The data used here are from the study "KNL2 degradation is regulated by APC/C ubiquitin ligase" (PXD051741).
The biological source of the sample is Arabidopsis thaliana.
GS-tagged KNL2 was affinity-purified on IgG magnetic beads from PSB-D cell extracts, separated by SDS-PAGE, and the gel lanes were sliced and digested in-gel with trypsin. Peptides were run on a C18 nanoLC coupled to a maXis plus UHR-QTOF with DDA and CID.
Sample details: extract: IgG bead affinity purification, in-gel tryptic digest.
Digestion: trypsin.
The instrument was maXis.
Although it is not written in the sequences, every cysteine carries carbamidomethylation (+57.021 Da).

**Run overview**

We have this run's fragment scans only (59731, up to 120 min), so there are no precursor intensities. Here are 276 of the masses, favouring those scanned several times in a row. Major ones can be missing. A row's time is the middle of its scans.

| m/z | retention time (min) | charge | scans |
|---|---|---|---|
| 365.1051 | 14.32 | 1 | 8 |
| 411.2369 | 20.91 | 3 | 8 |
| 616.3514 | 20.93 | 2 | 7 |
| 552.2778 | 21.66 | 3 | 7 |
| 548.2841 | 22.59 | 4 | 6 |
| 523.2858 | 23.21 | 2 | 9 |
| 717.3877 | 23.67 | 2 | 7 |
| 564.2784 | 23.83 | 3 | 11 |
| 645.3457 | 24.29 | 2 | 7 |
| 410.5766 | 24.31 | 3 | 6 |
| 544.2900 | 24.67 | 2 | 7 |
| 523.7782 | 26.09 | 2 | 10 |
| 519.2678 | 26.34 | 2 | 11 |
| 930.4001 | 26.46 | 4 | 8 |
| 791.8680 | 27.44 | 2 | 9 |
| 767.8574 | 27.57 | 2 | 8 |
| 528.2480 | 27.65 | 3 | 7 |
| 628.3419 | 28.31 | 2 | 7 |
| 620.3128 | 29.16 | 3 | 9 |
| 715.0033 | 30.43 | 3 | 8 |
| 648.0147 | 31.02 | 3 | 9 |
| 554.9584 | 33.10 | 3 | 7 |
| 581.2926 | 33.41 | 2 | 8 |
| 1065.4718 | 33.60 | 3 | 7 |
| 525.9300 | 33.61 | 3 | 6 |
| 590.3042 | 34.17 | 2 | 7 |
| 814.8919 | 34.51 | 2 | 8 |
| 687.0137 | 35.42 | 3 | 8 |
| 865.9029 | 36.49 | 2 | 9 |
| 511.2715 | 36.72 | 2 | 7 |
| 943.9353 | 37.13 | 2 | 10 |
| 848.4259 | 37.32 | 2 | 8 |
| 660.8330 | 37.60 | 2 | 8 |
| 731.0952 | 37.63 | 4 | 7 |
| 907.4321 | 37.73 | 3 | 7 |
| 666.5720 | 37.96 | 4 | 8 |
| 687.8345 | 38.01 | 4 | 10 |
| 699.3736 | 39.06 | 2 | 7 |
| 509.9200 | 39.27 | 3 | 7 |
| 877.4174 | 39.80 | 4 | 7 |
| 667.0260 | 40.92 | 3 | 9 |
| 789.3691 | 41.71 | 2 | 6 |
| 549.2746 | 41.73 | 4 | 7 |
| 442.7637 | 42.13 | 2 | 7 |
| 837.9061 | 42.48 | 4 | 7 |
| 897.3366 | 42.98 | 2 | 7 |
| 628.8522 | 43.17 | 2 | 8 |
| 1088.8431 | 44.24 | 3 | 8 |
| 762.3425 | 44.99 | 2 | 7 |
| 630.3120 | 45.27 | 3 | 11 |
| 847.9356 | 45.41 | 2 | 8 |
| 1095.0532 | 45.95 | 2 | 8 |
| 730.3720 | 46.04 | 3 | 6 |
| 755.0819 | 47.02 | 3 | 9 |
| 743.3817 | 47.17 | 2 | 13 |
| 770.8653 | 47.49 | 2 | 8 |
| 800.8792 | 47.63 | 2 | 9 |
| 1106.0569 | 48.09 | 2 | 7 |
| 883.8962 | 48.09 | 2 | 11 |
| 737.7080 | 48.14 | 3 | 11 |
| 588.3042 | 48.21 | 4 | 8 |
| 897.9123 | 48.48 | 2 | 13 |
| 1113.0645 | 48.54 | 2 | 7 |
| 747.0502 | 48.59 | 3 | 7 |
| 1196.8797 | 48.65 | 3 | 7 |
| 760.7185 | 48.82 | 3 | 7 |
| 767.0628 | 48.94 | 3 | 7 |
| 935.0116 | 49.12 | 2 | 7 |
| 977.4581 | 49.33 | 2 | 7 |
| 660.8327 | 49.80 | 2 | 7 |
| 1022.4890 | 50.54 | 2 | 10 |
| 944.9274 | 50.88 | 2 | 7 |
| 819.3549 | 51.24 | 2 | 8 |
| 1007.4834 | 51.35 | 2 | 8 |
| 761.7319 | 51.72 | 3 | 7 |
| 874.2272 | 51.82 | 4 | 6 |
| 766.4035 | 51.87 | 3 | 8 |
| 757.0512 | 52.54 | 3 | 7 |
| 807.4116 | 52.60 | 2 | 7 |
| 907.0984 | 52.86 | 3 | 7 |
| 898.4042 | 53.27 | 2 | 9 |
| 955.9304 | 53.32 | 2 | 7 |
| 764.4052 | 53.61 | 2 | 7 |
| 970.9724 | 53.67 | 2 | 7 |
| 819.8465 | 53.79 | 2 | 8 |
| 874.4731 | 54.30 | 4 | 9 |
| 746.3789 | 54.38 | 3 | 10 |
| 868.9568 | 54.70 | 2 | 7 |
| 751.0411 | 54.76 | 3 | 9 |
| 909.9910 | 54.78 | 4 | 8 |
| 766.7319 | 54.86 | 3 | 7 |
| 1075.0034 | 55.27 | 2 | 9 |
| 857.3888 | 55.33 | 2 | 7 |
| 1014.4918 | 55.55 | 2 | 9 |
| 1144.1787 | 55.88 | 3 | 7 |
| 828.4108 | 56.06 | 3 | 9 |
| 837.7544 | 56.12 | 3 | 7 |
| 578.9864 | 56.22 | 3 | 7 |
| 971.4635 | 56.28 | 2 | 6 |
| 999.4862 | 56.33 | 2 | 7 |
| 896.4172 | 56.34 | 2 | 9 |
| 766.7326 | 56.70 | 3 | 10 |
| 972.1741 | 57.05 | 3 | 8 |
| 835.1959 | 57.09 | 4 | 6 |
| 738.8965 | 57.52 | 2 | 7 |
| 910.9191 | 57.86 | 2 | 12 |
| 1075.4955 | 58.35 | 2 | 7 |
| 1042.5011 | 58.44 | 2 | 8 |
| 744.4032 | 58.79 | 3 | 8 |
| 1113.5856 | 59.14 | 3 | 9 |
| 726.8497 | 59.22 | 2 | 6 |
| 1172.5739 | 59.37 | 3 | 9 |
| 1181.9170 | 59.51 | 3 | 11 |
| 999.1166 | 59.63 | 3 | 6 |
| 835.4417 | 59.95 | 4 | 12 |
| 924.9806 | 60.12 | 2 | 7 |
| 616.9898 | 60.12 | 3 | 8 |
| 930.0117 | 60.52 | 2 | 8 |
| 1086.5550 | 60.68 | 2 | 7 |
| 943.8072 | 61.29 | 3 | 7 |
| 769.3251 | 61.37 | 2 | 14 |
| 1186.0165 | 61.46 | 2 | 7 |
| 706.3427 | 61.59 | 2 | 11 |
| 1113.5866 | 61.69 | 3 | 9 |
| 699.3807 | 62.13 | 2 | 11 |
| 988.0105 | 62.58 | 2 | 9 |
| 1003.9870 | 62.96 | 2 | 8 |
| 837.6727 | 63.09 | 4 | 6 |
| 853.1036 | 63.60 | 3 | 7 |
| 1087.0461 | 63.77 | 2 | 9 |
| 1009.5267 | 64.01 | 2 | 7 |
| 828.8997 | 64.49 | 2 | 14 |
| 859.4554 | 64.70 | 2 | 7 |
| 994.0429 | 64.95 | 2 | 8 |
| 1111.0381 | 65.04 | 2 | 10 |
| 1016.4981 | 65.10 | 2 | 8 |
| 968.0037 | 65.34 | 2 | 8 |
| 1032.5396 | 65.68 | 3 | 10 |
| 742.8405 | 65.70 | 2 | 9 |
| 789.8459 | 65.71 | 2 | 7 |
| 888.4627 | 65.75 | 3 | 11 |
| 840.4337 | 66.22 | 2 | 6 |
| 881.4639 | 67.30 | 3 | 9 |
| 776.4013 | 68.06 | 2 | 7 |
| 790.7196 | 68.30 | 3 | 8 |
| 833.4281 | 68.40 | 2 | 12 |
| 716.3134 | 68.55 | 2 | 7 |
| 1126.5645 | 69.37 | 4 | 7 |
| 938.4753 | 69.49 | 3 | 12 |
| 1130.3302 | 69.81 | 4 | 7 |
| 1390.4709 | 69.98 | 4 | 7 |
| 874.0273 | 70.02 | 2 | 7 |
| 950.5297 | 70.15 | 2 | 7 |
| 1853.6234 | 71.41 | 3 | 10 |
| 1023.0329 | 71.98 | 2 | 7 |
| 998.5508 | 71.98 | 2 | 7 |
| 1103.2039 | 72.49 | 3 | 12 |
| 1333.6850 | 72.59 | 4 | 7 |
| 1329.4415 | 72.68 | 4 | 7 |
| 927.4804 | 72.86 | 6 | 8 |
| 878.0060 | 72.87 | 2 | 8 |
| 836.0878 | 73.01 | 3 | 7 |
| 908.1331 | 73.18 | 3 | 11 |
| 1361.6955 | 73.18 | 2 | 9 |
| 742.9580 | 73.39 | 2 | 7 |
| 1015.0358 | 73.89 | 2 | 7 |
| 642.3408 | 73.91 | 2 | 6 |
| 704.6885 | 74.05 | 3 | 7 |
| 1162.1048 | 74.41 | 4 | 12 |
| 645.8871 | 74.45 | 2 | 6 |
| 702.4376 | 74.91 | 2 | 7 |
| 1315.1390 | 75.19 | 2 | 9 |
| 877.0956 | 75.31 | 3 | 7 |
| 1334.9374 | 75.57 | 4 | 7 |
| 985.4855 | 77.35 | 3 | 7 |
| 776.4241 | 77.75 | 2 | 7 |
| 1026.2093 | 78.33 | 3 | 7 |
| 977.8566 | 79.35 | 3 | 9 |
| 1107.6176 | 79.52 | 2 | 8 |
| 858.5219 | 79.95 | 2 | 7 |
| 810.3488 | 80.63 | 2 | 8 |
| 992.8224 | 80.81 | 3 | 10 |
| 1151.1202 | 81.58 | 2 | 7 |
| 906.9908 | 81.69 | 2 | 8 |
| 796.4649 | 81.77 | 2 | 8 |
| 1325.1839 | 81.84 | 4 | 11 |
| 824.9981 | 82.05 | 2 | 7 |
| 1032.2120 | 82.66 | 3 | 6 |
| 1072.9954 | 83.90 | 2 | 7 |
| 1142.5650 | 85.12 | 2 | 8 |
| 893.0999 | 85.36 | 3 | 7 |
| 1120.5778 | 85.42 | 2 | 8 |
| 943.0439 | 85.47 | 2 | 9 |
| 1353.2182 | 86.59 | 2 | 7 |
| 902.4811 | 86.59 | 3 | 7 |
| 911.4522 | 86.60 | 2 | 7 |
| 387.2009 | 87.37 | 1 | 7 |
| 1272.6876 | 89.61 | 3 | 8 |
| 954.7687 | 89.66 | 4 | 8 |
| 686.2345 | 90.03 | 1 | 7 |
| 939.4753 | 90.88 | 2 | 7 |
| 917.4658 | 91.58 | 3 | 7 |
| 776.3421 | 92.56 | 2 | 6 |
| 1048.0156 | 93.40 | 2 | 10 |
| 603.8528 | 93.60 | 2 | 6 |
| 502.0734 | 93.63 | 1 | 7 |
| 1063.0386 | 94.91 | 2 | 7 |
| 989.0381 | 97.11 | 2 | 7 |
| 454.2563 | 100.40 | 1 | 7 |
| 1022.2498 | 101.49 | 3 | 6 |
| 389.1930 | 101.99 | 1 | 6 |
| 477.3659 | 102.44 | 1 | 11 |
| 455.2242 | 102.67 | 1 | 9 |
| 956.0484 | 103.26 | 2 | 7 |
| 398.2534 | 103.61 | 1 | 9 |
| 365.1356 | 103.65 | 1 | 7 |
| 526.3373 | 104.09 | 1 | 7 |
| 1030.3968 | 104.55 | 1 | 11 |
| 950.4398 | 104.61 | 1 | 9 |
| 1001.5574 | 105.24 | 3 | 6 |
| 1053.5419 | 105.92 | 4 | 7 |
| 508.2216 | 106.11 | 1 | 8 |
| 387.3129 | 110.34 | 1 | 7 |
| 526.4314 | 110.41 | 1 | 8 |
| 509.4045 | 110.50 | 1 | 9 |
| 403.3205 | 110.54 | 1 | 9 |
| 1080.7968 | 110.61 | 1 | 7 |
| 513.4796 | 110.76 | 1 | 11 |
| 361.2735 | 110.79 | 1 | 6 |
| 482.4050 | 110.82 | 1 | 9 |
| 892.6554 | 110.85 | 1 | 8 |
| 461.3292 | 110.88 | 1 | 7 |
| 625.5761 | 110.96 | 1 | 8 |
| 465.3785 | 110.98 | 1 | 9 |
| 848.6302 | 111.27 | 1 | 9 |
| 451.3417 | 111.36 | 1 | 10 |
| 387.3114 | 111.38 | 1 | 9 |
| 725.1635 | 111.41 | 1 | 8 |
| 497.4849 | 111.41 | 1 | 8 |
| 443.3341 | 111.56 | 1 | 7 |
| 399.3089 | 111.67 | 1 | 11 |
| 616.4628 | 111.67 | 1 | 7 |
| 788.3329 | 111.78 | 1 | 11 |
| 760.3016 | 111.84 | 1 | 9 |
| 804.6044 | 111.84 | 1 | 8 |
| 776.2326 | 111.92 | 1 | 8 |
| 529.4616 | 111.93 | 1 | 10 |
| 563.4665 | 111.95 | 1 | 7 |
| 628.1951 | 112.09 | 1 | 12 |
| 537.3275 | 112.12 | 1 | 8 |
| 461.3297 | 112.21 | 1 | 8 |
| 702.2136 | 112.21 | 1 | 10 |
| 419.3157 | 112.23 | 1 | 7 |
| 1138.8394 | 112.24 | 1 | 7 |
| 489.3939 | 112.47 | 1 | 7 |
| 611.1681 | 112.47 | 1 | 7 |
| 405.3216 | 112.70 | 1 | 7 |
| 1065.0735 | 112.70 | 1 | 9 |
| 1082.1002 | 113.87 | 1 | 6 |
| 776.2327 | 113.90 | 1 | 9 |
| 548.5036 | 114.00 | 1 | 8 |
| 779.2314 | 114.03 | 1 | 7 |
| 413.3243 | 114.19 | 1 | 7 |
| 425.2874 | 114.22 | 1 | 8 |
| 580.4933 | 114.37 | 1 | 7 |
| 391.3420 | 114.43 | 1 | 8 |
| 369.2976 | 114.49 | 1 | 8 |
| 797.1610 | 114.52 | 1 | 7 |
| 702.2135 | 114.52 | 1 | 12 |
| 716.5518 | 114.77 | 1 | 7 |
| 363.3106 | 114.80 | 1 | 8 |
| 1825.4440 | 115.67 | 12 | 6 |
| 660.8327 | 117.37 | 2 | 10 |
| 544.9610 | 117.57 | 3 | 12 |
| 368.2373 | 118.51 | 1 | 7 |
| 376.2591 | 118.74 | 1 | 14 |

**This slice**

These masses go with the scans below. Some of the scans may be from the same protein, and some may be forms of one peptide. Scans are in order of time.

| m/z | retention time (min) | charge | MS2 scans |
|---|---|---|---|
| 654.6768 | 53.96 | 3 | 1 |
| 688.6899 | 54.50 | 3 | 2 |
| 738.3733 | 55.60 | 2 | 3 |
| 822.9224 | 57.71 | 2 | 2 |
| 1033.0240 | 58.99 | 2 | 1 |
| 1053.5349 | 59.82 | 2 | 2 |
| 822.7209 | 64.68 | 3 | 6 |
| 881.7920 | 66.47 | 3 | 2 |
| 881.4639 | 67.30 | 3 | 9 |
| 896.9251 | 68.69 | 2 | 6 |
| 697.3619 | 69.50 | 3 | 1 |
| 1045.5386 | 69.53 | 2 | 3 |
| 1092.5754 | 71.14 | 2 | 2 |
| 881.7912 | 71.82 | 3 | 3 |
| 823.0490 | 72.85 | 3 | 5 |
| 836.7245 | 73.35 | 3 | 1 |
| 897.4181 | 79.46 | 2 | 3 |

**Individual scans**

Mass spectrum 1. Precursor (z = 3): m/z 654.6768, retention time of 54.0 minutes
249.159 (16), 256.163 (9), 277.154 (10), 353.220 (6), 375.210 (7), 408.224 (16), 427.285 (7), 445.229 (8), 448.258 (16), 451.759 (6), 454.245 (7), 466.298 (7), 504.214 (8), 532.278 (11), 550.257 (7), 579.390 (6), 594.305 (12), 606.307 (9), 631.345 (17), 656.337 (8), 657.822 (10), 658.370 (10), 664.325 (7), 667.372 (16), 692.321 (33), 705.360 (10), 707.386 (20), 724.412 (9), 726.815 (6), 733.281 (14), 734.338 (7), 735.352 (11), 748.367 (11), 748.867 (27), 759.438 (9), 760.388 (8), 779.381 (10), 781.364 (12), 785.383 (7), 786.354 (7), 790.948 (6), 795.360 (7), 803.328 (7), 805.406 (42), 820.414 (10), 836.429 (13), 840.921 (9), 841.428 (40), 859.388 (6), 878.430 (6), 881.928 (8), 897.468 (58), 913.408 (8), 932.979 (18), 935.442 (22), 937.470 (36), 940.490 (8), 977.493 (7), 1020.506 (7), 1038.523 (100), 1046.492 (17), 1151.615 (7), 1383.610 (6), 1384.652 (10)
Ions assigned:
y4: 448.258
y6: 692.321
y7: 820.414
y8: 935.442
y10^2+: 606.307
y13^2+: 748.867
y14^2+: 805.406
y15^2+: 840.921
y16^2+: 897.468
y17^2+: 932.979
b4: 353.220
b5: 466.298
b6: 579.390
internal ALA: 256.163
Peptide matches:
* PALALLGDYIDKEDSSVR, probability 0.99
Protein: 26S proteasome non-ATPase regulatory subunit 2 homolog A (RPN1A, Q9SIV2)

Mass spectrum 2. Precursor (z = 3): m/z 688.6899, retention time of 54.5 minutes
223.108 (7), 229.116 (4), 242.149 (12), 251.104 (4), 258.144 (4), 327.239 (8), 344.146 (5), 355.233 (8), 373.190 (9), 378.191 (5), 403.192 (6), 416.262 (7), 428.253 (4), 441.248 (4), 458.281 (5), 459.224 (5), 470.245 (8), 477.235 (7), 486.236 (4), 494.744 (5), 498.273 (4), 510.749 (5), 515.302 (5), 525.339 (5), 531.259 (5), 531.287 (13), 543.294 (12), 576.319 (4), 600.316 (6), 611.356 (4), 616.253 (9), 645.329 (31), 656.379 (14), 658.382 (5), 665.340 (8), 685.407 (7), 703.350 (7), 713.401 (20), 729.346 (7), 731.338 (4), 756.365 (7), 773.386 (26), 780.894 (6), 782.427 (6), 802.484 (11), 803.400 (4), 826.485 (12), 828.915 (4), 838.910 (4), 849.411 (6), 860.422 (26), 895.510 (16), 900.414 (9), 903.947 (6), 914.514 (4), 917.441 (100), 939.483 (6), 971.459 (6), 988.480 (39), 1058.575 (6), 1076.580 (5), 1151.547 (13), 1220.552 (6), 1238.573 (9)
Ions assigned:
y3: 416.262
y4: 531.287
y5: 645.329
y6: 773.386
y7: 860.422
y8: 917.441
y8^2+: 459.224
y9: 988.480
y9^2+: 494.744
y10: 1151.547
y11: 1238.573
b3: 242.149
b4: 355.233
b6: 543.294
b7: 656.379
b8: 713.401
b9: 826.485
b11: 1076.580
y6-NH3: 756.365
y6-H2O^2+: 378.191
y8-NH3: 900.414
y9-NH3: 971.459
y11-H2O: 1220.552
y15-H2O^2+: 780.894
b10-H2O: 895.510
b11-H2O: 1058.575
a4: 327.239
a6: 515.302
a8: 685.407
internal SY-CO: 223.108
internal SY: 251.104
internal GIS: 258.144
internal GAIM: 373.190
Peptide matches:
* IGAIMGLGISYAGSQNDQIR, probability 0.99
Protein: 26S proteasome non-ATPase regulatory subunit 2 homolog A (RPN1A, Q9SIV2)

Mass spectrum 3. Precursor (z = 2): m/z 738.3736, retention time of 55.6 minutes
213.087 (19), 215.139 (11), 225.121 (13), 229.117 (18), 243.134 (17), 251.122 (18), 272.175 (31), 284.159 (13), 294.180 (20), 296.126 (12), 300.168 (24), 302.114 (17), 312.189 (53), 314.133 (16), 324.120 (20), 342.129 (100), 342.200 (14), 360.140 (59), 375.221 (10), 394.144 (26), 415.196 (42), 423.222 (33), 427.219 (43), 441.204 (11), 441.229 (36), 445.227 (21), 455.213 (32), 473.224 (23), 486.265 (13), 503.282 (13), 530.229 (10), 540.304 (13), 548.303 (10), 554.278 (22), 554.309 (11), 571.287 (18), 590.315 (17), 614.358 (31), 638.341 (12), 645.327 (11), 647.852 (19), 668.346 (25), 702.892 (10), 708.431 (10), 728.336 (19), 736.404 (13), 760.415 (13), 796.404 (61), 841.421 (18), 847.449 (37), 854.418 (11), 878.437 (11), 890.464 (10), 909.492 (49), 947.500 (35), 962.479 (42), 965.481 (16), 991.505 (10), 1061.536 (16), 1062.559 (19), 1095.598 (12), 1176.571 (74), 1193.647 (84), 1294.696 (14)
Ions assigned:
y3: 375.221
y4: 503.282
y5: 590.315
y7: 760.415
y8: 847.449
y9: 962.479
y10: 1061.536
y11: 1176.571
b2: 300.168
b3: 415.196
y9-NH3^2+: 473.224
a2: 272.175
Peptide matches:
* LWDVDSGLSQLDK, probability 0.99
Protein: 26S proteasome non-ATPase regulatory subunit 2 homolog A (RPN1A, Q9SIV2)

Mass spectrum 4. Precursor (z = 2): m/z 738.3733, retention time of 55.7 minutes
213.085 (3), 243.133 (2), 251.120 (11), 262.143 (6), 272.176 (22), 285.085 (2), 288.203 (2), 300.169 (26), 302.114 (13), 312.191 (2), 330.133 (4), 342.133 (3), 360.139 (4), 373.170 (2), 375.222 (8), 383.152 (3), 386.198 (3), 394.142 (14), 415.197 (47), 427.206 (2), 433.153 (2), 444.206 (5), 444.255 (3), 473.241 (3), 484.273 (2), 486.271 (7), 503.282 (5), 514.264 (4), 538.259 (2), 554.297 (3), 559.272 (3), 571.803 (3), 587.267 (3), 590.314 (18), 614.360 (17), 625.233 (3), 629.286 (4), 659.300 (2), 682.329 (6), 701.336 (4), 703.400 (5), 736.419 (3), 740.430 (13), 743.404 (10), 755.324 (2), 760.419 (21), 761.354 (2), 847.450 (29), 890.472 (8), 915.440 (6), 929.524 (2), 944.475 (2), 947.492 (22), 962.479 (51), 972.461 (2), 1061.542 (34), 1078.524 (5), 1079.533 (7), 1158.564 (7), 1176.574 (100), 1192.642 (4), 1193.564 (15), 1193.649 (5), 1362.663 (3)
Same precursor as scan 3 and at about the same time. The peaks in common include scan 3's y3, y4, y5, y7, y8, y9, y10 and y11.
Ions assigned:
y2: 262.143
y3: 375.222
y4: 503.282
y5: 590.314
y6: 703.400
y7: 760.419
y8: 847.450
y9: 962.479
y10: 1061.542
y11: 1176.574
y12: 1362.663
b2: 300.169
b3: 415.197
b4: 514.264
b5: 629.286
y9-H2O: 944.475
y11-H2O: 1158.564
b7-H2O: 755.324
a2: 272.176
a4: 486.271
internal WD: 302.114
internal DSGL: 373.170
internal SQLD: 444.206
Peptide matches:
* LWDVDSGLSQLDK, probability 0.99
Protein: 26S proteasome non-ATPase regulatory subunit 2 homolog A (RPN1A, Q9SIV2)

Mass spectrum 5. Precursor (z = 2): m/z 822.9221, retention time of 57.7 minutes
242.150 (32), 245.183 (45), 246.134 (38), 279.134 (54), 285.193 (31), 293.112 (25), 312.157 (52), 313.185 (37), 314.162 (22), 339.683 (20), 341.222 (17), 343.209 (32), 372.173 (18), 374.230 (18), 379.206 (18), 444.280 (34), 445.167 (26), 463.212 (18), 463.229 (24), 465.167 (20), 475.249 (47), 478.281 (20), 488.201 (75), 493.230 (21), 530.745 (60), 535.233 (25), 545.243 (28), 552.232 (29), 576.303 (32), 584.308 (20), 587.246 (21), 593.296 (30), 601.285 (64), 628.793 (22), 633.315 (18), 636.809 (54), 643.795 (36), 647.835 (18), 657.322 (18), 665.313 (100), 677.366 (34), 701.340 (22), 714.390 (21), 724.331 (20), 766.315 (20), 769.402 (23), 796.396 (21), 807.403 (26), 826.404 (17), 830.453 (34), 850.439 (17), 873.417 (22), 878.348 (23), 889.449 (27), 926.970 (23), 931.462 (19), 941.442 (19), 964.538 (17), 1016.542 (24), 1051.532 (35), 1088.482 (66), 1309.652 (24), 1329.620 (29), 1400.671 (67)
Ions assigned:
y2: 245.183
y5: 444.280
b4: 535.233
b7: 878.348
b8^2+: 488.201
b9: 1088.482
b10^2+: 601.285
b11^2+: 636.809
b12: 1329.620
b12^2+: 665.313
b13: 1400.671
internal IAG: 242.150
internal IAGA: 313.185
Peptide matches:
* YFHSNDNPIIAGALL, probability 0.99
Protein: 26S proteasome non-ATPase regulatory subunit 2 homolog A (RPN1A, Q9SIV2)

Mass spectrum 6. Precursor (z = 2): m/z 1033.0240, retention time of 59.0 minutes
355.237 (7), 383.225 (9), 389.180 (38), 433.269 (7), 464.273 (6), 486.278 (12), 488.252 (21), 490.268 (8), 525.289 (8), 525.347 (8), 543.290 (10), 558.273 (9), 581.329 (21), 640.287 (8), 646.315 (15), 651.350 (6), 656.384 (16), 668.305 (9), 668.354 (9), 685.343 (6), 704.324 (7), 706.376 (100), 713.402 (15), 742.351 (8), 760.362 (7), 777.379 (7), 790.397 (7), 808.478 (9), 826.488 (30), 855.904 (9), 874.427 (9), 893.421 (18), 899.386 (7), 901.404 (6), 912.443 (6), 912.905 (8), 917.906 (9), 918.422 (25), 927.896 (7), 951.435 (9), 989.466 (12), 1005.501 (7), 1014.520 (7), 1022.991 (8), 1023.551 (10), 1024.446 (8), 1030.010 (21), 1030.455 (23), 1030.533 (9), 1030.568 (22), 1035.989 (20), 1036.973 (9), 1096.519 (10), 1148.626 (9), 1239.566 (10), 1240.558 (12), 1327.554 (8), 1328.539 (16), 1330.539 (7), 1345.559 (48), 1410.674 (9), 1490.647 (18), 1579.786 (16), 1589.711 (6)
Against scan 2, this peptide measures about 0.99 Da heavier. Recurring here: scan 2's b4, b6, b7, b8 and b9. Shifted by that mass: scan 2's y5 to 646.315, y8 to 918.422, y9 to 989.466, y11 to 1239.566.
Ions assigned:
y5: 646.315
y8: 918.422
y9: 989.466
y11: 1239.566
y15: 1579.786
y15^2+: 790.397
y16^2+: 855.904
y17^2+: 912.443
b4: 355.237
b5: 486.278
b6: 543.290
b7: 656.384
b8: 713.402
b9: 826.488
y8-NH3: 901.404
y12-NH3^2+: 668.305
b6-H2O: 525.289
b9-H2O: 808.478
Peptide matches:
* IGAIMGLGISYAGSQN[Deamidated]DQIR, probability 0.80
* IGAIMGLGISYAGSQNDQ[Deamidated]IR, probability 0.10
The site of the modification is ambiguous.
Protein: 26S proteasome non-ATPase regulatory subunit 2 homolog A (RPN1A, Q9SIV2)

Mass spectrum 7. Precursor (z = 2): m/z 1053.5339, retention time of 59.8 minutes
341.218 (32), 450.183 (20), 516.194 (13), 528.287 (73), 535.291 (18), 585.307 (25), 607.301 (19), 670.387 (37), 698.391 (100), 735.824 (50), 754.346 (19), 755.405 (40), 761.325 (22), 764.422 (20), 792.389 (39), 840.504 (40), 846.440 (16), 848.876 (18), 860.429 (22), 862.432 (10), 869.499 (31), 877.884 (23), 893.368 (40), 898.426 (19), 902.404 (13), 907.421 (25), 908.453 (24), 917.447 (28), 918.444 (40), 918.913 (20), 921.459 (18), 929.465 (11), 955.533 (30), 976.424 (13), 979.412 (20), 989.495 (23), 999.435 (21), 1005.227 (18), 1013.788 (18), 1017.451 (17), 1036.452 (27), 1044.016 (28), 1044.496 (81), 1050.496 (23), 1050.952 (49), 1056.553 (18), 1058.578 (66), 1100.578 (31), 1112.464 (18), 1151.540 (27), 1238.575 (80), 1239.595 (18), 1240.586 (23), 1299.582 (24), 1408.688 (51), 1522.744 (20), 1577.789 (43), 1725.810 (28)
Ions assigned:
y7: 860.429
y8: 917.447
y10: 1151.540
y11: 1238.575
y13: 1408.688
y16: 1725.810
b5: 528.287
b6: 585.307
b7: 698.391
b8: 755.405
b10: 955.533
b11-H2O: 1100.578
internal GLGI: 341.218
Peptide matches:
* [Delta:H(2)C(2)]-IGAIM[Oxidation]GLGISYAGSQNDQIR, probability 0.40
* other, probability 0.60
Protein: 26S proteasome non-ATPase regulatory subunit 2 homolog A (RPN1A, Q9SIV2), if the peptide is right

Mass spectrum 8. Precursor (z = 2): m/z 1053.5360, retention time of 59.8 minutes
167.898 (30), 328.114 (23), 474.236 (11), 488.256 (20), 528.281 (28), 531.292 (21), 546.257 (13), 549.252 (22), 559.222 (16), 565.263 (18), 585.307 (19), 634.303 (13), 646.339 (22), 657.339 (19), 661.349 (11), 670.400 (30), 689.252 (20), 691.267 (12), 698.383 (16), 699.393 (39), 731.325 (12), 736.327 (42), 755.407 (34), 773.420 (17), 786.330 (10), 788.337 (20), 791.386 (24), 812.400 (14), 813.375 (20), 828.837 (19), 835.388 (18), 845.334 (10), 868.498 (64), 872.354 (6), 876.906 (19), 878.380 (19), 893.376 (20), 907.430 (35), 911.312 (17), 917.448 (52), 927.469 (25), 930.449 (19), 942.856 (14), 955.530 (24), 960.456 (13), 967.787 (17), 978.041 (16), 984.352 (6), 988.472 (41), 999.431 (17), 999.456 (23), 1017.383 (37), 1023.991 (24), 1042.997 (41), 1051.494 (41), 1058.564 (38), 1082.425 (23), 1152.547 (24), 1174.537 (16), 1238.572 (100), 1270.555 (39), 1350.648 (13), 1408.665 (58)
Ions assigned:
y4: 531.292
y8: 917.448
y9: 988.472
y11: 1238.572
y13: 1408.665
b5: 528.281
b6: 585.307
b7: 698.383
b8: 755.407
b9: 868.498
b10: 955.530
Peptide matches:
* [Acetyl]-IGAIMGLGISYAGSQNDQIR, probability 0.35
* other, probability 0.65
Protein: 26S proteasome non-ATPase regulatory subunit 2 homolog A (RPN1A, Q9SIV2), if the peptide is right

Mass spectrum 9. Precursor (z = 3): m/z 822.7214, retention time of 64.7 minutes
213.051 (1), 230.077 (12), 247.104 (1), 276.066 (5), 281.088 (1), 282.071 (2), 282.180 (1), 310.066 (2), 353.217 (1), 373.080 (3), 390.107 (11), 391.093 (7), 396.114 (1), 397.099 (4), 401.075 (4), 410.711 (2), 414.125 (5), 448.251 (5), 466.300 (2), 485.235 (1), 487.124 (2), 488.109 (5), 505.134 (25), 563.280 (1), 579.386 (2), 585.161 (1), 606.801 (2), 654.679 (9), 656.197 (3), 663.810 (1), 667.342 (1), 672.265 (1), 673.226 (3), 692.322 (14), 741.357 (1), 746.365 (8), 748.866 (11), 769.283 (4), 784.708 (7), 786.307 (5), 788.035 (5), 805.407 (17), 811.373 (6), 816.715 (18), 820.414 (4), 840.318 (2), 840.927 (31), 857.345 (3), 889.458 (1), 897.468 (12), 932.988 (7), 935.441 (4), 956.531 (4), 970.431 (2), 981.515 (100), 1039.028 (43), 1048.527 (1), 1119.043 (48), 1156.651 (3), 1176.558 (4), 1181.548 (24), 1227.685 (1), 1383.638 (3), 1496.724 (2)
Against scan 1, the neutral mass is about 504.13 Da heavier. Recurring here: scan 1's y6, y7, y8, y13^2+, y14^2+, y15^2+, y16^2+ and y17^2+. Shifted by that mass: that scan's b4 to 857.345 (b8 here), b5 to 970.431 (b9 here).
Ions assigned:
y4: 448.251
y5: 563.280
y6: 692.322
y7: 820.414
y7^2+: 410.711
y8: 935.441
y9: 1048.527
y11^2+: 663.810
y12: 1383.638
y13: 1496.724
y13^2+: 748.866
y14^2+: 805.407
y15^2+: 840.927
y16^2+: 897.468
y17^2+: 932.988
y18^2+: 981.515
y19^2+: 1039.028
y20^2+: 1119.043
y20^3+: 746.365
y21^2+: 1176.558
y21^3+: 784.708
b2: 230.077
b3: 390.107
b4: 505.134
b6: 673.226
b7: 786.307
b8: 857.345
b9: 970.431
b2-NH3: 213.051
b3-NH3: 373.080
b4-H2O: 487.124
b4-NH3: 488.109
b5-NH3: 585.161
b6-NH3: 656.197
b7-NH3: 769.283
b8-NH3: 840.318
precursor-H2O^3+: 816.715
internal DC: 276.066
internal PAL: 282.180
internal PALA: 353.217
internal DCD: 391.093
internal PALAL: 466.300
internal PALALL: 579.386
Peptide matches:
* NDCDPALALLGDYIDKEDSSVR, probability 0.99
Protein: 26S proteasome non-ATPase regulatory subunit 2 homolog A (RPN1A, Q9SIV2)

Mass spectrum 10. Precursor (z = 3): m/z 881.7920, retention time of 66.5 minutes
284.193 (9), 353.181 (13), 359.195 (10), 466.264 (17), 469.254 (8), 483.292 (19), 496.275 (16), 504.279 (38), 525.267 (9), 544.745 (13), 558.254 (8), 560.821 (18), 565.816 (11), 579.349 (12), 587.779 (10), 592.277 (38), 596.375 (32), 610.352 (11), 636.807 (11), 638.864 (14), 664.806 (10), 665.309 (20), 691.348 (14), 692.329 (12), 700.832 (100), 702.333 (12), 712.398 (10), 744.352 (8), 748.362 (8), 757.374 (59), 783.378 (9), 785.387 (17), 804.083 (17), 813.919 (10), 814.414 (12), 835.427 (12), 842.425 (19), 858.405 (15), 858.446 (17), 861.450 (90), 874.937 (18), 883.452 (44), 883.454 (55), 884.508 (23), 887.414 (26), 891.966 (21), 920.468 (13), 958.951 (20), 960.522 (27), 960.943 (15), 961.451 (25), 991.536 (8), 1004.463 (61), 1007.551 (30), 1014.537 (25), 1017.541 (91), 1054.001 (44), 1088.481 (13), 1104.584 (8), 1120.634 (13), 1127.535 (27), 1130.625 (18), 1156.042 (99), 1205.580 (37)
Compared with scan 5, this peptide measures about 998.52 Da heavier. Shared peaks include that scan's b9, b11^2+ and b12^2+.
Ions assigned:
y5: 592.277
y6: 691.348
y8: 861.450
y9: 960.522
y10: 1017.541
y11: 1130.625
y11^2+: 565.816
b9: 1088.481
b9^2+: 544.745
b11^2+: 636.807
b12^2+: 665.309
b13^2+: 700.832
b14^2+: 757.374
b15^2+: 813.919
b16^2+: 842.425
b17^2+: 891.966
b18^2+: 920.468
b13-NH3^2+: 692.329
b14-H2O^2+: 748.362
b17-NH3^2+: 883.452
b15^2+ isotope: 814.414
Peptide matches:
* YFHSNDNPIIAGALLGVGIVN[Deamidated]CGIK, probability 0.70
* other, probability 0.30
Protein: 26S proteasome non-ATPase regulatory subunit 2 homolog A (RPN1A, Q9SIV2), if the peptide is right

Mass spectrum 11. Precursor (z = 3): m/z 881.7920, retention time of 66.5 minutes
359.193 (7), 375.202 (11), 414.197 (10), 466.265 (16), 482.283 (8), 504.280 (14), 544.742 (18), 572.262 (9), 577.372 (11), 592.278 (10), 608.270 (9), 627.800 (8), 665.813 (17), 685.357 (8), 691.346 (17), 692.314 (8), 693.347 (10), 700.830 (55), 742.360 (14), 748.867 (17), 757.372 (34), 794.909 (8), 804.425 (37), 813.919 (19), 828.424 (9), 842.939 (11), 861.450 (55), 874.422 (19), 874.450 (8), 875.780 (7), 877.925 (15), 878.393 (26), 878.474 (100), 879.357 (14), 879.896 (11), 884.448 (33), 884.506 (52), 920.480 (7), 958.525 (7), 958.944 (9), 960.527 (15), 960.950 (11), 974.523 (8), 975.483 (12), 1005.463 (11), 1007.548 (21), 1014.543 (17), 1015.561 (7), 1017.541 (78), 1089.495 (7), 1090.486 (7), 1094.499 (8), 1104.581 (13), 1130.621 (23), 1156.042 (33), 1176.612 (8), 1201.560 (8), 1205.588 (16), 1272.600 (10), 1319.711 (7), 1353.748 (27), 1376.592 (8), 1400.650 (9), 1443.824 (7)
Ions assigned:
y5: 592.278
y6: 691.346
y7: 804.425
y8: 861.450
y9: 960.527
y10: 1017.541
y11: 1130.621
b9^2+: 544.742
b10: 1201.560
b11: 1272.600
b13: 1400.650
b13^2+: 700.830
b14^2+: 757.372
b15^2+: 813.919
b18^2+: 920.480
b11-H2O^2+: 627.800
b13-NH3^2+: 692.314
b14-NH3^2+: 748.867
precursor-H2O^3+: 875.780
Peptide matches:
* YFHSNDNPIIAGALLGVGIVN[Deamidated]CGIK, probability 0.85
* other, probability 0.15
Protein: 26S proteasome non-ATPase regulatory subunit 2 homolog A (RPN1A, Q9SIV2)

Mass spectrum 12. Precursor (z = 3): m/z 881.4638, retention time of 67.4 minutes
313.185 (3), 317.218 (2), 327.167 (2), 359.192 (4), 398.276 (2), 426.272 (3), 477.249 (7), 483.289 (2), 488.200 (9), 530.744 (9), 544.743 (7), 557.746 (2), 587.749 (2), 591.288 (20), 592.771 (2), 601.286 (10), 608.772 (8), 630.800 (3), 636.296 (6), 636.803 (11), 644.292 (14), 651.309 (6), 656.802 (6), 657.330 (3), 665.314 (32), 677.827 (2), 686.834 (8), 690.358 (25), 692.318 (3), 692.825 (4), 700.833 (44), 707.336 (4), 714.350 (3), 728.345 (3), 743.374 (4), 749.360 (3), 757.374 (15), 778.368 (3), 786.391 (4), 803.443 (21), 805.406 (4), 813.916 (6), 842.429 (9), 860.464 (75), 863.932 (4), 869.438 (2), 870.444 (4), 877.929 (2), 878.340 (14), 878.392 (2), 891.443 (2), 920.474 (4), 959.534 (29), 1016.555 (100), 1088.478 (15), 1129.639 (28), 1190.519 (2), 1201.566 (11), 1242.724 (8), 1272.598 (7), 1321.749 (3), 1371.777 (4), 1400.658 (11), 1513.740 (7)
Compared with scan 11, the neutral mass is about 0.98 Da lighter. Shared peaks include that scan's b9^2+, b10, b11, b13, b13^2+, b14^2+, b15^2+ and b18^2+. Shifted by that mass: that scan's y5 to 591.288, y6 to 690.358, y7 to 803.443, y8 to 860.464, y9 to 959.534.
Ions assigned:
y3: 317.218
y4: 477.249
y5: 591.288
y6: 690.358
y7: 803.443
y8: 860.464
y9: 959.534
y10: 1016.555
y11: 1129.639
y12: 1242.724
b7: 878.340
b8^2+: 488.200
b9: 1088.478
b9^2+: 544.743
b10: 1201.566
b10^2+: 601.286
b11: 1272.598
b11^2+: 636.803
b12^2+: 665.314
b13: 1400.658
b13^2+: 700.833
b14: 1513.740
b14^2+: 757.374
b15^2+: 813.916
b16^2+: 842.429
b18^2+: 920.474
b10-NH3^2+: 592.771
b12-NH3^2+: 656.802
b13-NH3^2+: 692.318
b15-NH3^2+: 805.406
internal IAGA: 313.185
b13-NH3^2+ isotope: 692.825
Peptide matches:
* YFHSNDNPIIAGALLGVGIVNCGIK, probability 0.99
Protein: 26S proteasome non-ATPase regulatory subunit 2 homolog A (RPN1A, Q9SIV2)

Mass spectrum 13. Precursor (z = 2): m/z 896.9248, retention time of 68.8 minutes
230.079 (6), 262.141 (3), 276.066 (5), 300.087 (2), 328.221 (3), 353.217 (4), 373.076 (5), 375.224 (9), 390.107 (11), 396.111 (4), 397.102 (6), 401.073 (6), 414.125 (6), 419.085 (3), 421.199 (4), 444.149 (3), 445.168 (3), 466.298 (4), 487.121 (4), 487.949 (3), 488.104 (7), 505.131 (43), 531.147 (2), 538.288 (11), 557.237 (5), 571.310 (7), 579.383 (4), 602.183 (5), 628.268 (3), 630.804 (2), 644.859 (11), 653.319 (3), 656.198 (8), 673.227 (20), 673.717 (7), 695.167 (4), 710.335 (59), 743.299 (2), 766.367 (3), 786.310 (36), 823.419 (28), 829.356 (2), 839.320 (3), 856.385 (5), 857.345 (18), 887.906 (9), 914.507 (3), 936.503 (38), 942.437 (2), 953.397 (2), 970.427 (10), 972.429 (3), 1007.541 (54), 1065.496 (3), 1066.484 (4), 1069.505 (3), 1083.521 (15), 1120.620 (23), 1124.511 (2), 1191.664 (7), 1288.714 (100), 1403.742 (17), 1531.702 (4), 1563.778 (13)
Relative to scan 9, this peptide measures about 673.31 Da lighter. Shared peaks include that scan's b2, b3, b4, b6, b7, b8 and b9. Shifted by that mass, divided by the ion's charge: scan 9's y8 to 262.141 (y2 here), y9 to 375.224 (y3 here), y12 to 710.335 (y6 here), y13 to 823.419 (y7 here), y18^2+ to 644.859 (y12^2+ here).
Ions assigned:
y2: 262.141
y3: 375.224
y4: 538.288
y5: 653.319
y6: 710.335
y7: 823.419
y8: 936.503
y9: 1007.541
y10: 1120.620
y11: 1191.664
y12: 1288.714
y12^2+: 644.859
y13: 1403.742
y14: 1563.778
b2: 230.079
b3: 390.107
b4: 505.131
b5: 602.183
b6: 673.227
b7: 786.310
b8: 857.345
b9: 970.427
b10: 1083.521
b14: 1531.702
b3-NH3: 373.076
b4-H2O: 487.121
b4-NH3: 488.104
b6-NH3: 656.198
b9-NH3: 953.397
b10-H2O: 1065.496
b10-NH3: 1066.484
a8: 829.356
a9: 942.437
precursor-H2O^2+: 887.906
internal DC: 276.066
internal PALA: 353.217
internal PALALL: 579.383
Peptide matches:
* NDCDPALALLGDYIDK, probability 0.99
Protein: 26S proteasome non-ATPase regulatory subunit 2 homolog A (RPN1A, Q9SIV2)

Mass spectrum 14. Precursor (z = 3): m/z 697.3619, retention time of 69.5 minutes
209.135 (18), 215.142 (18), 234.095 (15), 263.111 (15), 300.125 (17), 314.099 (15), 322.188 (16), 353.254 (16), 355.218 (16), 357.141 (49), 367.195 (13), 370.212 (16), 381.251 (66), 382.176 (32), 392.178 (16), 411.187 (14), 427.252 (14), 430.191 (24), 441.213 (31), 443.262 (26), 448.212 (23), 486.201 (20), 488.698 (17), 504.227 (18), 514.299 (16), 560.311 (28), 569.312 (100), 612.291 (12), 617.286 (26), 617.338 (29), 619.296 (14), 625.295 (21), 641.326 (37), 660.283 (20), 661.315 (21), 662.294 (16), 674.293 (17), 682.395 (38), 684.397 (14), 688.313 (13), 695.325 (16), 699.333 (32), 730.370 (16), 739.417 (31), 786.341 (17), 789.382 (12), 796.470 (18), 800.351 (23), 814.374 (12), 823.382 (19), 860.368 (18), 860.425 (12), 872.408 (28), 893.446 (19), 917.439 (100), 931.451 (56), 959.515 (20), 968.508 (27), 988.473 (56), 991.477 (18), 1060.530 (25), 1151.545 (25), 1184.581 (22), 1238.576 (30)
Ions assigned:
y7: 860.425
y8: 917.439
y9: 988.473
y10: 1151.545
y11: 1238.576
b4: 381.251
b6: 569.312
b7: 682.395
b8: 739.417
a4: 353.254
Peptide matches:
* [Delta:H(2)C(2)]-IGAIMGLGISYAGSQNDQIR, probability 0.40
* other, probability 0.60
Protein: 26S proteasome non-ATPase regulatory subunit 2 homolog A (RPN1A, Q9SIV2), if the peptide is right

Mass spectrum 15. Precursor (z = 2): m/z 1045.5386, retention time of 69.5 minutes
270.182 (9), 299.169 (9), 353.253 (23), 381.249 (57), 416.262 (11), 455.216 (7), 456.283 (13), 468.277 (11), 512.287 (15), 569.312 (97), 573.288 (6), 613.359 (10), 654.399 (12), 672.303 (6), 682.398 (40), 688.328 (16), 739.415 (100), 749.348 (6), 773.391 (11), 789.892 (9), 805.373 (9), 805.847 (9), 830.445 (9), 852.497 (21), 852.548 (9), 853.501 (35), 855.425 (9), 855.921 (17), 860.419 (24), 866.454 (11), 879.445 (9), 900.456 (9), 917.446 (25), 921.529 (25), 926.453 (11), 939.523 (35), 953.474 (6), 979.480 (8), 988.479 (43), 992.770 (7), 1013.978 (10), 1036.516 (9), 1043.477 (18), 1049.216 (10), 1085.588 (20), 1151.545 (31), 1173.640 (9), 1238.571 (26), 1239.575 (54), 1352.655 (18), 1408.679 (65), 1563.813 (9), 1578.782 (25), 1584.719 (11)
Compared with scan 2, this peptide measures about 26.01 Da heavier. The peaks in common include scan 2's y3, y6, y7, y8, y9, y10 and y11. Moved by the same mass: that scan's b4 to 381.249, b6 to 569.312, b7 to 682.398, b8 to 739.415, b9 to 852.497.
Ions assigned:
y3: 416.262
y6: 773.391
y7: 860.419
y8: 917.446
y9: 988.479
y10: 1151.545
y11: 1238.571
y13: 1408.679
y15: 1578.782
y15^2+: 789.892
y16^2+: 855.425
b4: 381.249
b5: 512.287
b6: 569.312
b7: 682.398
b8: 739.415
b9: 852.497
b10: 939.523
b12: 1173.640
b10-H2O: 921.529
a4: 353.253
a7: 654.399
precursor-H2O^2+: 1036.516
y16^2+ isotope: 855.921
Peptide matches:
* [Delta:H(2)C(2)]-IGAIMGLGISYAGSQNDQIR, probability 0.90
Protein: 26S proteasome non-ATPase regulatory subunit 2 homolog A (RPN1A, Q9SIV2)

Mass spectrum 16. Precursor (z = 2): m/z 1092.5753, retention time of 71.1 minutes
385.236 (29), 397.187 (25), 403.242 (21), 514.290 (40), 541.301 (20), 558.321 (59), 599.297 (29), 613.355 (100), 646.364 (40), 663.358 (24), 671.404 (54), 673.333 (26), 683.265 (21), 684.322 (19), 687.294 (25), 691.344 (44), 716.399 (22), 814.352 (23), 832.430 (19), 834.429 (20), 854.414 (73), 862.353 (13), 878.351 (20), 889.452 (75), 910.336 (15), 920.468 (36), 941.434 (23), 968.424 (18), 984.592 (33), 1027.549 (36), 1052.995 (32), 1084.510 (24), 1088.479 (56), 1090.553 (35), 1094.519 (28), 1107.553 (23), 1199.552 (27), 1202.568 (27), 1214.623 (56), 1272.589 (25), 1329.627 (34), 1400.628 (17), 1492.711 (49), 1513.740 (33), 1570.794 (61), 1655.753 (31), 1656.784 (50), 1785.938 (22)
Relative to scan 12, this peptide measures about 458.23 Da lighter. Recurring here: that scan's b7, b9, b11, b14 and b18^2+. Moved by the same mass: scan 12's y10 to 558.321 (y6 here), y11 to 671.404 (y7 here).
Ions assigned:
y6: 558.321
y7: 671.404
b7: 878.351
b9: 1088.479
b11: 1272.589
b12: 1329.627
b14: 1513.740
b18^2+: 920.468
y6-NH3: 541.301
Peptide matches:
* YFHSNDNPIIAGALLGVGIVN, probability 0.90
Protein: 26S proteasome non-ATPase regulatory subunit 2 homolog A (RPN1A, Q9SIV2)

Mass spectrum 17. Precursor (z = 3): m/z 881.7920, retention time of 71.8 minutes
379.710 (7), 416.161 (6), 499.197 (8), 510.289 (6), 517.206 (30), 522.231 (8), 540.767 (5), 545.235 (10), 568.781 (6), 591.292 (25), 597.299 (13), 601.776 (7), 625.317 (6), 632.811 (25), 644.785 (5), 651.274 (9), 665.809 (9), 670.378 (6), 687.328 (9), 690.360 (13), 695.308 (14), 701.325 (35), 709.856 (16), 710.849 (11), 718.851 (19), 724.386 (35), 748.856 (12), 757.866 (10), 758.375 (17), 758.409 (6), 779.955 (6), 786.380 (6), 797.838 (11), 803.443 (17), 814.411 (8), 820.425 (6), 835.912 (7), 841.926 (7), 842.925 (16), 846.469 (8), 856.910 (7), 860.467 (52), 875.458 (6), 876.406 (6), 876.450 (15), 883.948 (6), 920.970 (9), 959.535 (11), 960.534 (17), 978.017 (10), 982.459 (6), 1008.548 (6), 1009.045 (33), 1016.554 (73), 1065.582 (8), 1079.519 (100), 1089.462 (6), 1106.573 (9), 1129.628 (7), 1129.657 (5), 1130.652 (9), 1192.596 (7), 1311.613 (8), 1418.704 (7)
Ions assigned:
y5: 591.292
y6: 690.360
y7: 803.443
y8: 860.467
y9: 959.535
y10: 1016.554
y11: 1129.628
b9: 1089.462
b9^2+: 545.235
b10^2+: 601.776
b12^2+: 665.809
b13^2+: 701.325
b14^2+: 757.866
b15^2+: 814.411
b16^2+: 842.925
b18^2+: 920.970
b23^2+: 1192.596
b14-H2O^2+: 748.856
b17-NH3^2+: 883.948
b14^2+ isotope: 758.375
Peptide matches:
* YFHSNDN[Deamidated]PIIAGALLGVGIVNCGIK, probability 0.45
* YFHSN[Deamidated]DNPIIAGALLGVGIVNCGIK, probability 0.45
The site of the modification is ambiguous.
Protein: 26S proteasome non-ATPase regulatory subunit 2 homolog A (RPN1A, Q9SIV2)

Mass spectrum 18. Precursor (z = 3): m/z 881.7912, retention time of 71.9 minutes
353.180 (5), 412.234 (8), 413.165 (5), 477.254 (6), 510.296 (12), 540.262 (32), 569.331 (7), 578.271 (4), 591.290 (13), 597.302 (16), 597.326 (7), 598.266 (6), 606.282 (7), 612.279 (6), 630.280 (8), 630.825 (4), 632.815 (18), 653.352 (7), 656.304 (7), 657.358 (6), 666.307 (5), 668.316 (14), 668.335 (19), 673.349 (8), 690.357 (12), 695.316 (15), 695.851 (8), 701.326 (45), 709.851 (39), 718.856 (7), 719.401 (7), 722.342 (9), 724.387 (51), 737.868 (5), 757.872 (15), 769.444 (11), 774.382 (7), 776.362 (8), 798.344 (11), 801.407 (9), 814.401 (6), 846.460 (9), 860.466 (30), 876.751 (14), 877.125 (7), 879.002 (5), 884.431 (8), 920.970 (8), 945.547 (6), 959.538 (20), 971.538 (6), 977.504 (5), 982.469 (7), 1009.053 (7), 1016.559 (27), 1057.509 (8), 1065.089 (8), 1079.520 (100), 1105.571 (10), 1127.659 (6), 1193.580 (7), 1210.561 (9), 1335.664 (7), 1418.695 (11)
Ions assigned:
y4: 477.254
y5: 591.290
y6: 690.357
y8: 860.466
y9: 959.538
y10: 1016.559
b13^2+: 701.326
b14^2+: 757.872
b15^2+: 814.401
b18^2+: 920.970
b19^2+: 977.504
y16-NH3^2+: 769.444
Peptide matches:
* YFHSNDN[Deamidated]PIIAGALLGVGIVNCGIK, probability 0.40
* YFHSN[Deamidated]DNPIIAGALLGVGIVNCGIK, probability 0.40
* other, probability 0.20
The site of the modification is ambiguous.
Protein: 26S proteasome non-ATPase regulatory subunit 2 homolog A (RPN1A, Q9SIV2), if the peptide is right

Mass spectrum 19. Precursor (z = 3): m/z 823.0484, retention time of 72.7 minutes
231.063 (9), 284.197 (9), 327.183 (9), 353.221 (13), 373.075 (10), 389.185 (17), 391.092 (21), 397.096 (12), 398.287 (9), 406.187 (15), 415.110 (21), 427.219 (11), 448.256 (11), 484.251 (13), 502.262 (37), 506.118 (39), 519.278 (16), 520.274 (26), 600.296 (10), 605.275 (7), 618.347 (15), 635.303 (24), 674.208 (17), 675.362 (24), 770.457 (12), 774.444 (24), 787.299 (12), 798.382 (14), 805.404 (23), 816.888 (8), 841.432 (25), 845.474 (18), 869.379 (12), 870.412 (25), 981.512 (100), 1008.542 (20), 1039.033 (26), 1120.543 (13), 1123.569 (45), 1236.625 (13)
Relative to scan 9, this peptide measures about 0.98 Da heavier. Shared peaks include scan 9's y4, y14^2+, y18^2+ and y19^2+. Moved by the same mass: that scan's b2 to 231.063, b3 to 391.092, b4 to 506.118, b6 to 674.208, b7 to 787.299.
Ions assigned:
y4: 448.256
y14^2+: 805.404
y18^2+: 981.512
y19^2+: 1039.033
b2: 231.063
b3: 391.092
b4: 506.118
b6: 674.208
b7: 787.299
b3-H2O: 373.075
internal LLG: 284.197
internal PALA: 353.221
internal YIDK: 520.274
Peptide matches:
* N[Deamidated]DCDPALALLGDYIDKEDSSVR, probability 0.90
Protein: 26S proteasome non-ATPase regulatory subunit 2 homolog A (RPN1A, Q9SIV2)

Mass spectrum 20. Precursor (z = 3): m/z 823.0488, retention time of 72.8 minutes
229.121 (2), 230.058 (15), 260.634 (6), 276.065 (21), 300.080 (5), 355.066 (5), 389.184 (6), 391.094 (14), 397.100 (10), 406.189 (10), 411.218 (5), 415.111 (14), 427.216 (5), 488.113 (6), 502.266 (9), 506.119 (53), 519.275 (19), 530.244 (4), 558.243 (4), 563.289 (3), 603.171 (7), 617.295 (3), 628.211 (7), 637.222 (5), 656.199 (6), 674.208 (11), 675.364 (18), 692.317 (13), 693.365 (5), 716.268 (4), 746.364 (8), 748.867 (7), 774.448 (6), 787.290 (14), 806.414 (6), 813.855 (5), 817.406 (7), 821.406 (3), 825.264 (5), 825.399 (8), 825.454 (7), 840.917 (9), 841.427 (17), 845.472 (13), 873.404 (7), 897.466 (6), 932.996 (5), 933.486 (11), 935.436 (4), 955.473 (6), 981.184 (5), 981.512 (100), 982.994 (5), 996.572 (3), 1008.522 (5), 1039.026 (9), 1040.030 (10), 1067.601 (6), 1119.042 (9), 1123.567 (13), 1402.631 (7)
The same precursor as scan 19 and at about the same time. The peaks in common include that scan's b3, b4, b6, b7, y18^2+ and y19^2+.
Ions assigned:
y5: 563.289
y6: 692.317
y8: 935.436
y13^2+: 748.867
y15^2+: 840.917
y16^2+: 897.466
y17^2+: 932.996
y18^2+: 981.512
y19^2+: 1039.026
y20^2+: 1119.042
y20^3+: 746.364
b3: 391.094
b4: 506.119
b5: 603.171
b6: 674.208
b7: 787.290
b4-H2O: 488.113
b6-H2O: 656.199
internal DC: 276.065
y15^2+ isotope: 841.427
Peptide matches:
* N[Deamidated]DCDPALALLGDYIDKEDSSVR, probability 0.90
Protein: 26S proteasome non-ATPase regulatory subunit 2 homolog A (RPN1A, Q9SIV2)

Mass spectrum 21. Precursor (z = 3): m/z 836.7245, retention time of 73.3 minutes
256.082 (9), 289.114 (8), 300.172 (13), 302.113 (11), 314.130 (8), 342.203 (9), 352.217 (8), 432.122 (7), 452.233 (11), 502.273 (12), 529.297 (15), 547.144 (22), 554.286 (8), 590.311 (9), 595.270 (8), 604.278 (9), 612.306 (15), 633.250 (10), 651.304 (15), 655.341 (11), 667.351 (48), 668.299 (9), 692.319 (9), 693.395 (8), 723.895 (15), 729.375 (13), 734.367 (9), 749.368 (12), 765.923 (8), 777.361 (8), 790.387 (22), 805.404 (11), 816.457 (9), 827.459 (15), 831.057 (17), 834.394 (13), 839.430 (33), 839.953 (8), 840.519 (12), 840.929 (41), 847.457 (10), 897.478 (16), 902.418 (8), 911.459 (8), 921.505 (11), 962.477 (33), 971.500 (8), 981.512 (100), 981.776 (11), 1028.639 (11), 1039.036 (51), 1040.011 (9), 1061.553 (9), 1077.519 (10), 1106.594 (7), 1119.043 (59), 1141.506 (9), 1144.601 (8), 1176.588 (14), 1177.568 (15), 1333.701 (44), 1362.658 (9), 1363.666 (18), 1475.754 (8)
Ions assigned:
y6: 692.319
y14^2+: 805.404
y15^2+: 840.929
y16^2+: 897.478
y18^2+: 981.512
y19^2+: 1039.036
y20^2+: 1119.043
b3: 432.122
b4: 547.144
precursor-NH3^3+: 831.057
Peptide matches:
* [Acetyl]-NDCDPALALLGDYIDKEDSSVR, probability 0.30
* other, probability 0.70
Protein: 26S proteasome non-ATPase regulatory subunit 2 homolog A (RPN1A, Q9SIV2), if the peptide is right

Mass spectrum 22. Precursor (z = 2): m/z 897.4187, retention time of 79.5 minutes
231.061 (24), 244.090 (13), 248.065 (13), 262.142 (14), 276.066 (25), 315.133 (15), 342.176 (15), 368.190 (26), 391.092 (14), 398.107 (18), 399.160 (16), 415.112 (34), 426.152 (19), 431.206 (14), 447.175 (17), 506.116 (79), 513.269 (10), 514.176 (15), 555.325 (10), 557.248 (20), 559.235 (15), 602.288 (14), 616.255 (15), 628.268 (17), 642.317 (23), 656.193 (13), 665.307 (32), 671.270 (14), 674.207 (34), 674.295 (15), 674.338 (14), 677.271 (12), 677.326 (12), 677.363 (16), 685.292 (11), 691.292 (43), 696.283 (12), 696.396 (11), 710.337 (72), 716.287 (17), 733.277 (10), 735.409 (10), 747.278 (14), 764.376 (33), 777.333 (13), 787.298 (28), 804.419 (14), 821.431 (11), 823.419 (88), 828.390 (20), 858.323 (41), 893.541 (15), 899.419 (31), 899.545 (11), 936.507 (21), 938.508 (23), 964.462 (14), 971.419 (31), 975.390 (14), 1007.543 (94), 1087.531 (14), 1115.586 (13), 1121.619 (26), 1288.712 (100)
Relative to scan 13, the neutral mass is about 0.99 Da heavier. Shared peaks include that scan's y2, y6, y7, y8, y9 and y12. Shifted by that mass: scan 13's b2 to 231.061, b3 to 391.092, b4 to 506.116, b6 to 674.207, b7 to 787.298.
Ions assigned:
y2: 262.142
y6: 710.337
y7: 823.419
y8: 936.507
y9: 1007.543
y12: 1288.712
b2: 231.061
b3: 391.092
b4: 506.116
b6: 674.207
b7: 787.298
b8: 858.323
b9: 971.419
b6-H2O: 656.193
internal DC: 276.066
Peptide matches:
* N[Deamidated]DCDPALALLGDYIDK, probability 0.99
Protein: 26S proteasome non-ATPase regulatory subunit 2 homolog A (RPN1A, Q9SIV2)

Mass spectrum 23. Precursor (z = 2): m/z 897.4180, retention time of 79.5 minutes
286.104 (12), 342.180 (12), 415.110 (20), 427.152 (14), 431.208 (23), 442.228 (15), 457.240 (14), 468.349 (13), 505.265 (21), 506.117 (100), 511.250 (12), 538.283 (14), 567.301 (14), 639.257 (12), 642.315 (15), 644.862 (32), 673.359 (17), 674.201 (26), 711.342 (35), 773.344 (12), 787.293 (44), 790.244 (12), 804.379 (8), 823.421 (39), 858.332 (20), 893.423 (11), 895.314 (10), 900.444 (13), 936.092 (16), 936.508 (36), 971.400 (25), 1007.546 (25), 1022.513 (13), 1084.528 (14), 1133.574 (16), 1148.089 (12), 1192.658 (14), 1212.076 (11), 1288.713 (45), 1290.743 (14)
Same precursor as scan 22 and at about the same time. The peaks in common include that scan's b6, b7, b8, b9, y7, y8, y9 and y12.
Ions assigned:
y4: 538.283
y7: 823.421
y8: 936.508
y9: 1007.546
y12: 1288.713
y12^2+: 644.862
b4: 506.117
b6: 674.201
b7: 787.293
b8: 858.332
b9: 971.400
Peptide matches:
* N[Deamidated]DCDPALALLGDYIDK, probability 0.85
* other, probability 0.15
Protein: 26S proteasome non-ATPase regulatory subunit 2 homolog A (RPN1A, Q9SIV2)

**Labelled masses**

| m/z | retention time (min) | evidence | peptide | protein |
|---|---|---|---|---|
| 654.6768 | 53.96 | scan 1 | PALALLGDYIDKEDSSVR | RPN1A |
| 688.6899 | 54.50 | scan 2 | IGAIMGLGISYAGSQNDQIR | RPN1A |
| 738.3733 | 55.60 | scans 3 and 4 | LWDVDSGLSQLDK | RPN1A |
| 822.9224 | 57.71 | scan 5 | YFHSNDNPIIAGALL | RPN1A |
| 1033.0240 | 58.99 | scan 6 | IGAIMGLGISYAGSQN[Deamidated]DQIR (site uncertain) | RPN1A |
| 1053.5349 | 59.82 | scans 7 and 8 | [Delta:H(2)C(2)]-IGAIM[Oxidation]GLGISYAGSQNDQIR (only a guess) | RPN1A, if the peptide is right |
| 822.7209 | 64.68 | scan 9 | NDCDPALALLGDYIDKEDSSVR | RPN1A |
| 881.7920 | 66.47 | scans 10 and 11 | YFHSNDNPIIAGALLGVGIVN[Deamidated]CGIK | RPN1A |
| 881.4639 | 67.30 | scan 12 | YFHSNDNPIIAGALLGVGIVNCGIK | RPN1A |
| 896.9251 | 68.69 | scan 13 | NDCDPALALLGDYIDK | RPN1A |
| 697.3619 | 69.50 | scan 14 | [Delta:H(2)C(2)]-IGAIMGLGISYAGSQNDQIR (only a guess) | RPN1A, if the peptide is right |
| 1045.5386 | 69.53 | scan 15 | [Delta:H(2)C(2)]-IGAIMGLGISYAGSQNDQIR | RPN1A |
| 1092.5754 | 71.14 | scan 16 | YFHSNDNPIIAGALLGVGIVN | RPN1A |
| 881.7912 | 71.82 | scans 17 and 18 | YFHSNDN[Deamidated]PIIAGALLGVGIVNCGIK (site uncertain) | RPN1A |
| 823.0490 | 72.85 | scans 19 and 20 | N[Deamidated]DCDPALALLGDYIDKEDSSVR | RPN1A |
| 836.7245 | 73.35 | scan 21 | [Acetyl]-NDCDPALALLGDYIDKEDSSVR (only a guess) | RPN1A, if the peptide is right |
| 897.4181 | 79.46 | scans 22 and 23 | N[Deamidated]DCDPALALLGDYIDK | RPN1A |

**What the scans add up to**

- Scans 1, 2, 3, 4, 5, 6, 9, 11, 12, 13, 15, 16, 17, 19, 20, 22 and 23: 8 peptides of 26S proteasome non-ATPase regulatory subunit 2 homolog A (RPN1A, Q9SIV2). These scans cover residues 424-503 of its 891 residues. Scans 7, 8, 10, 14, 18 and 21 may belong here too.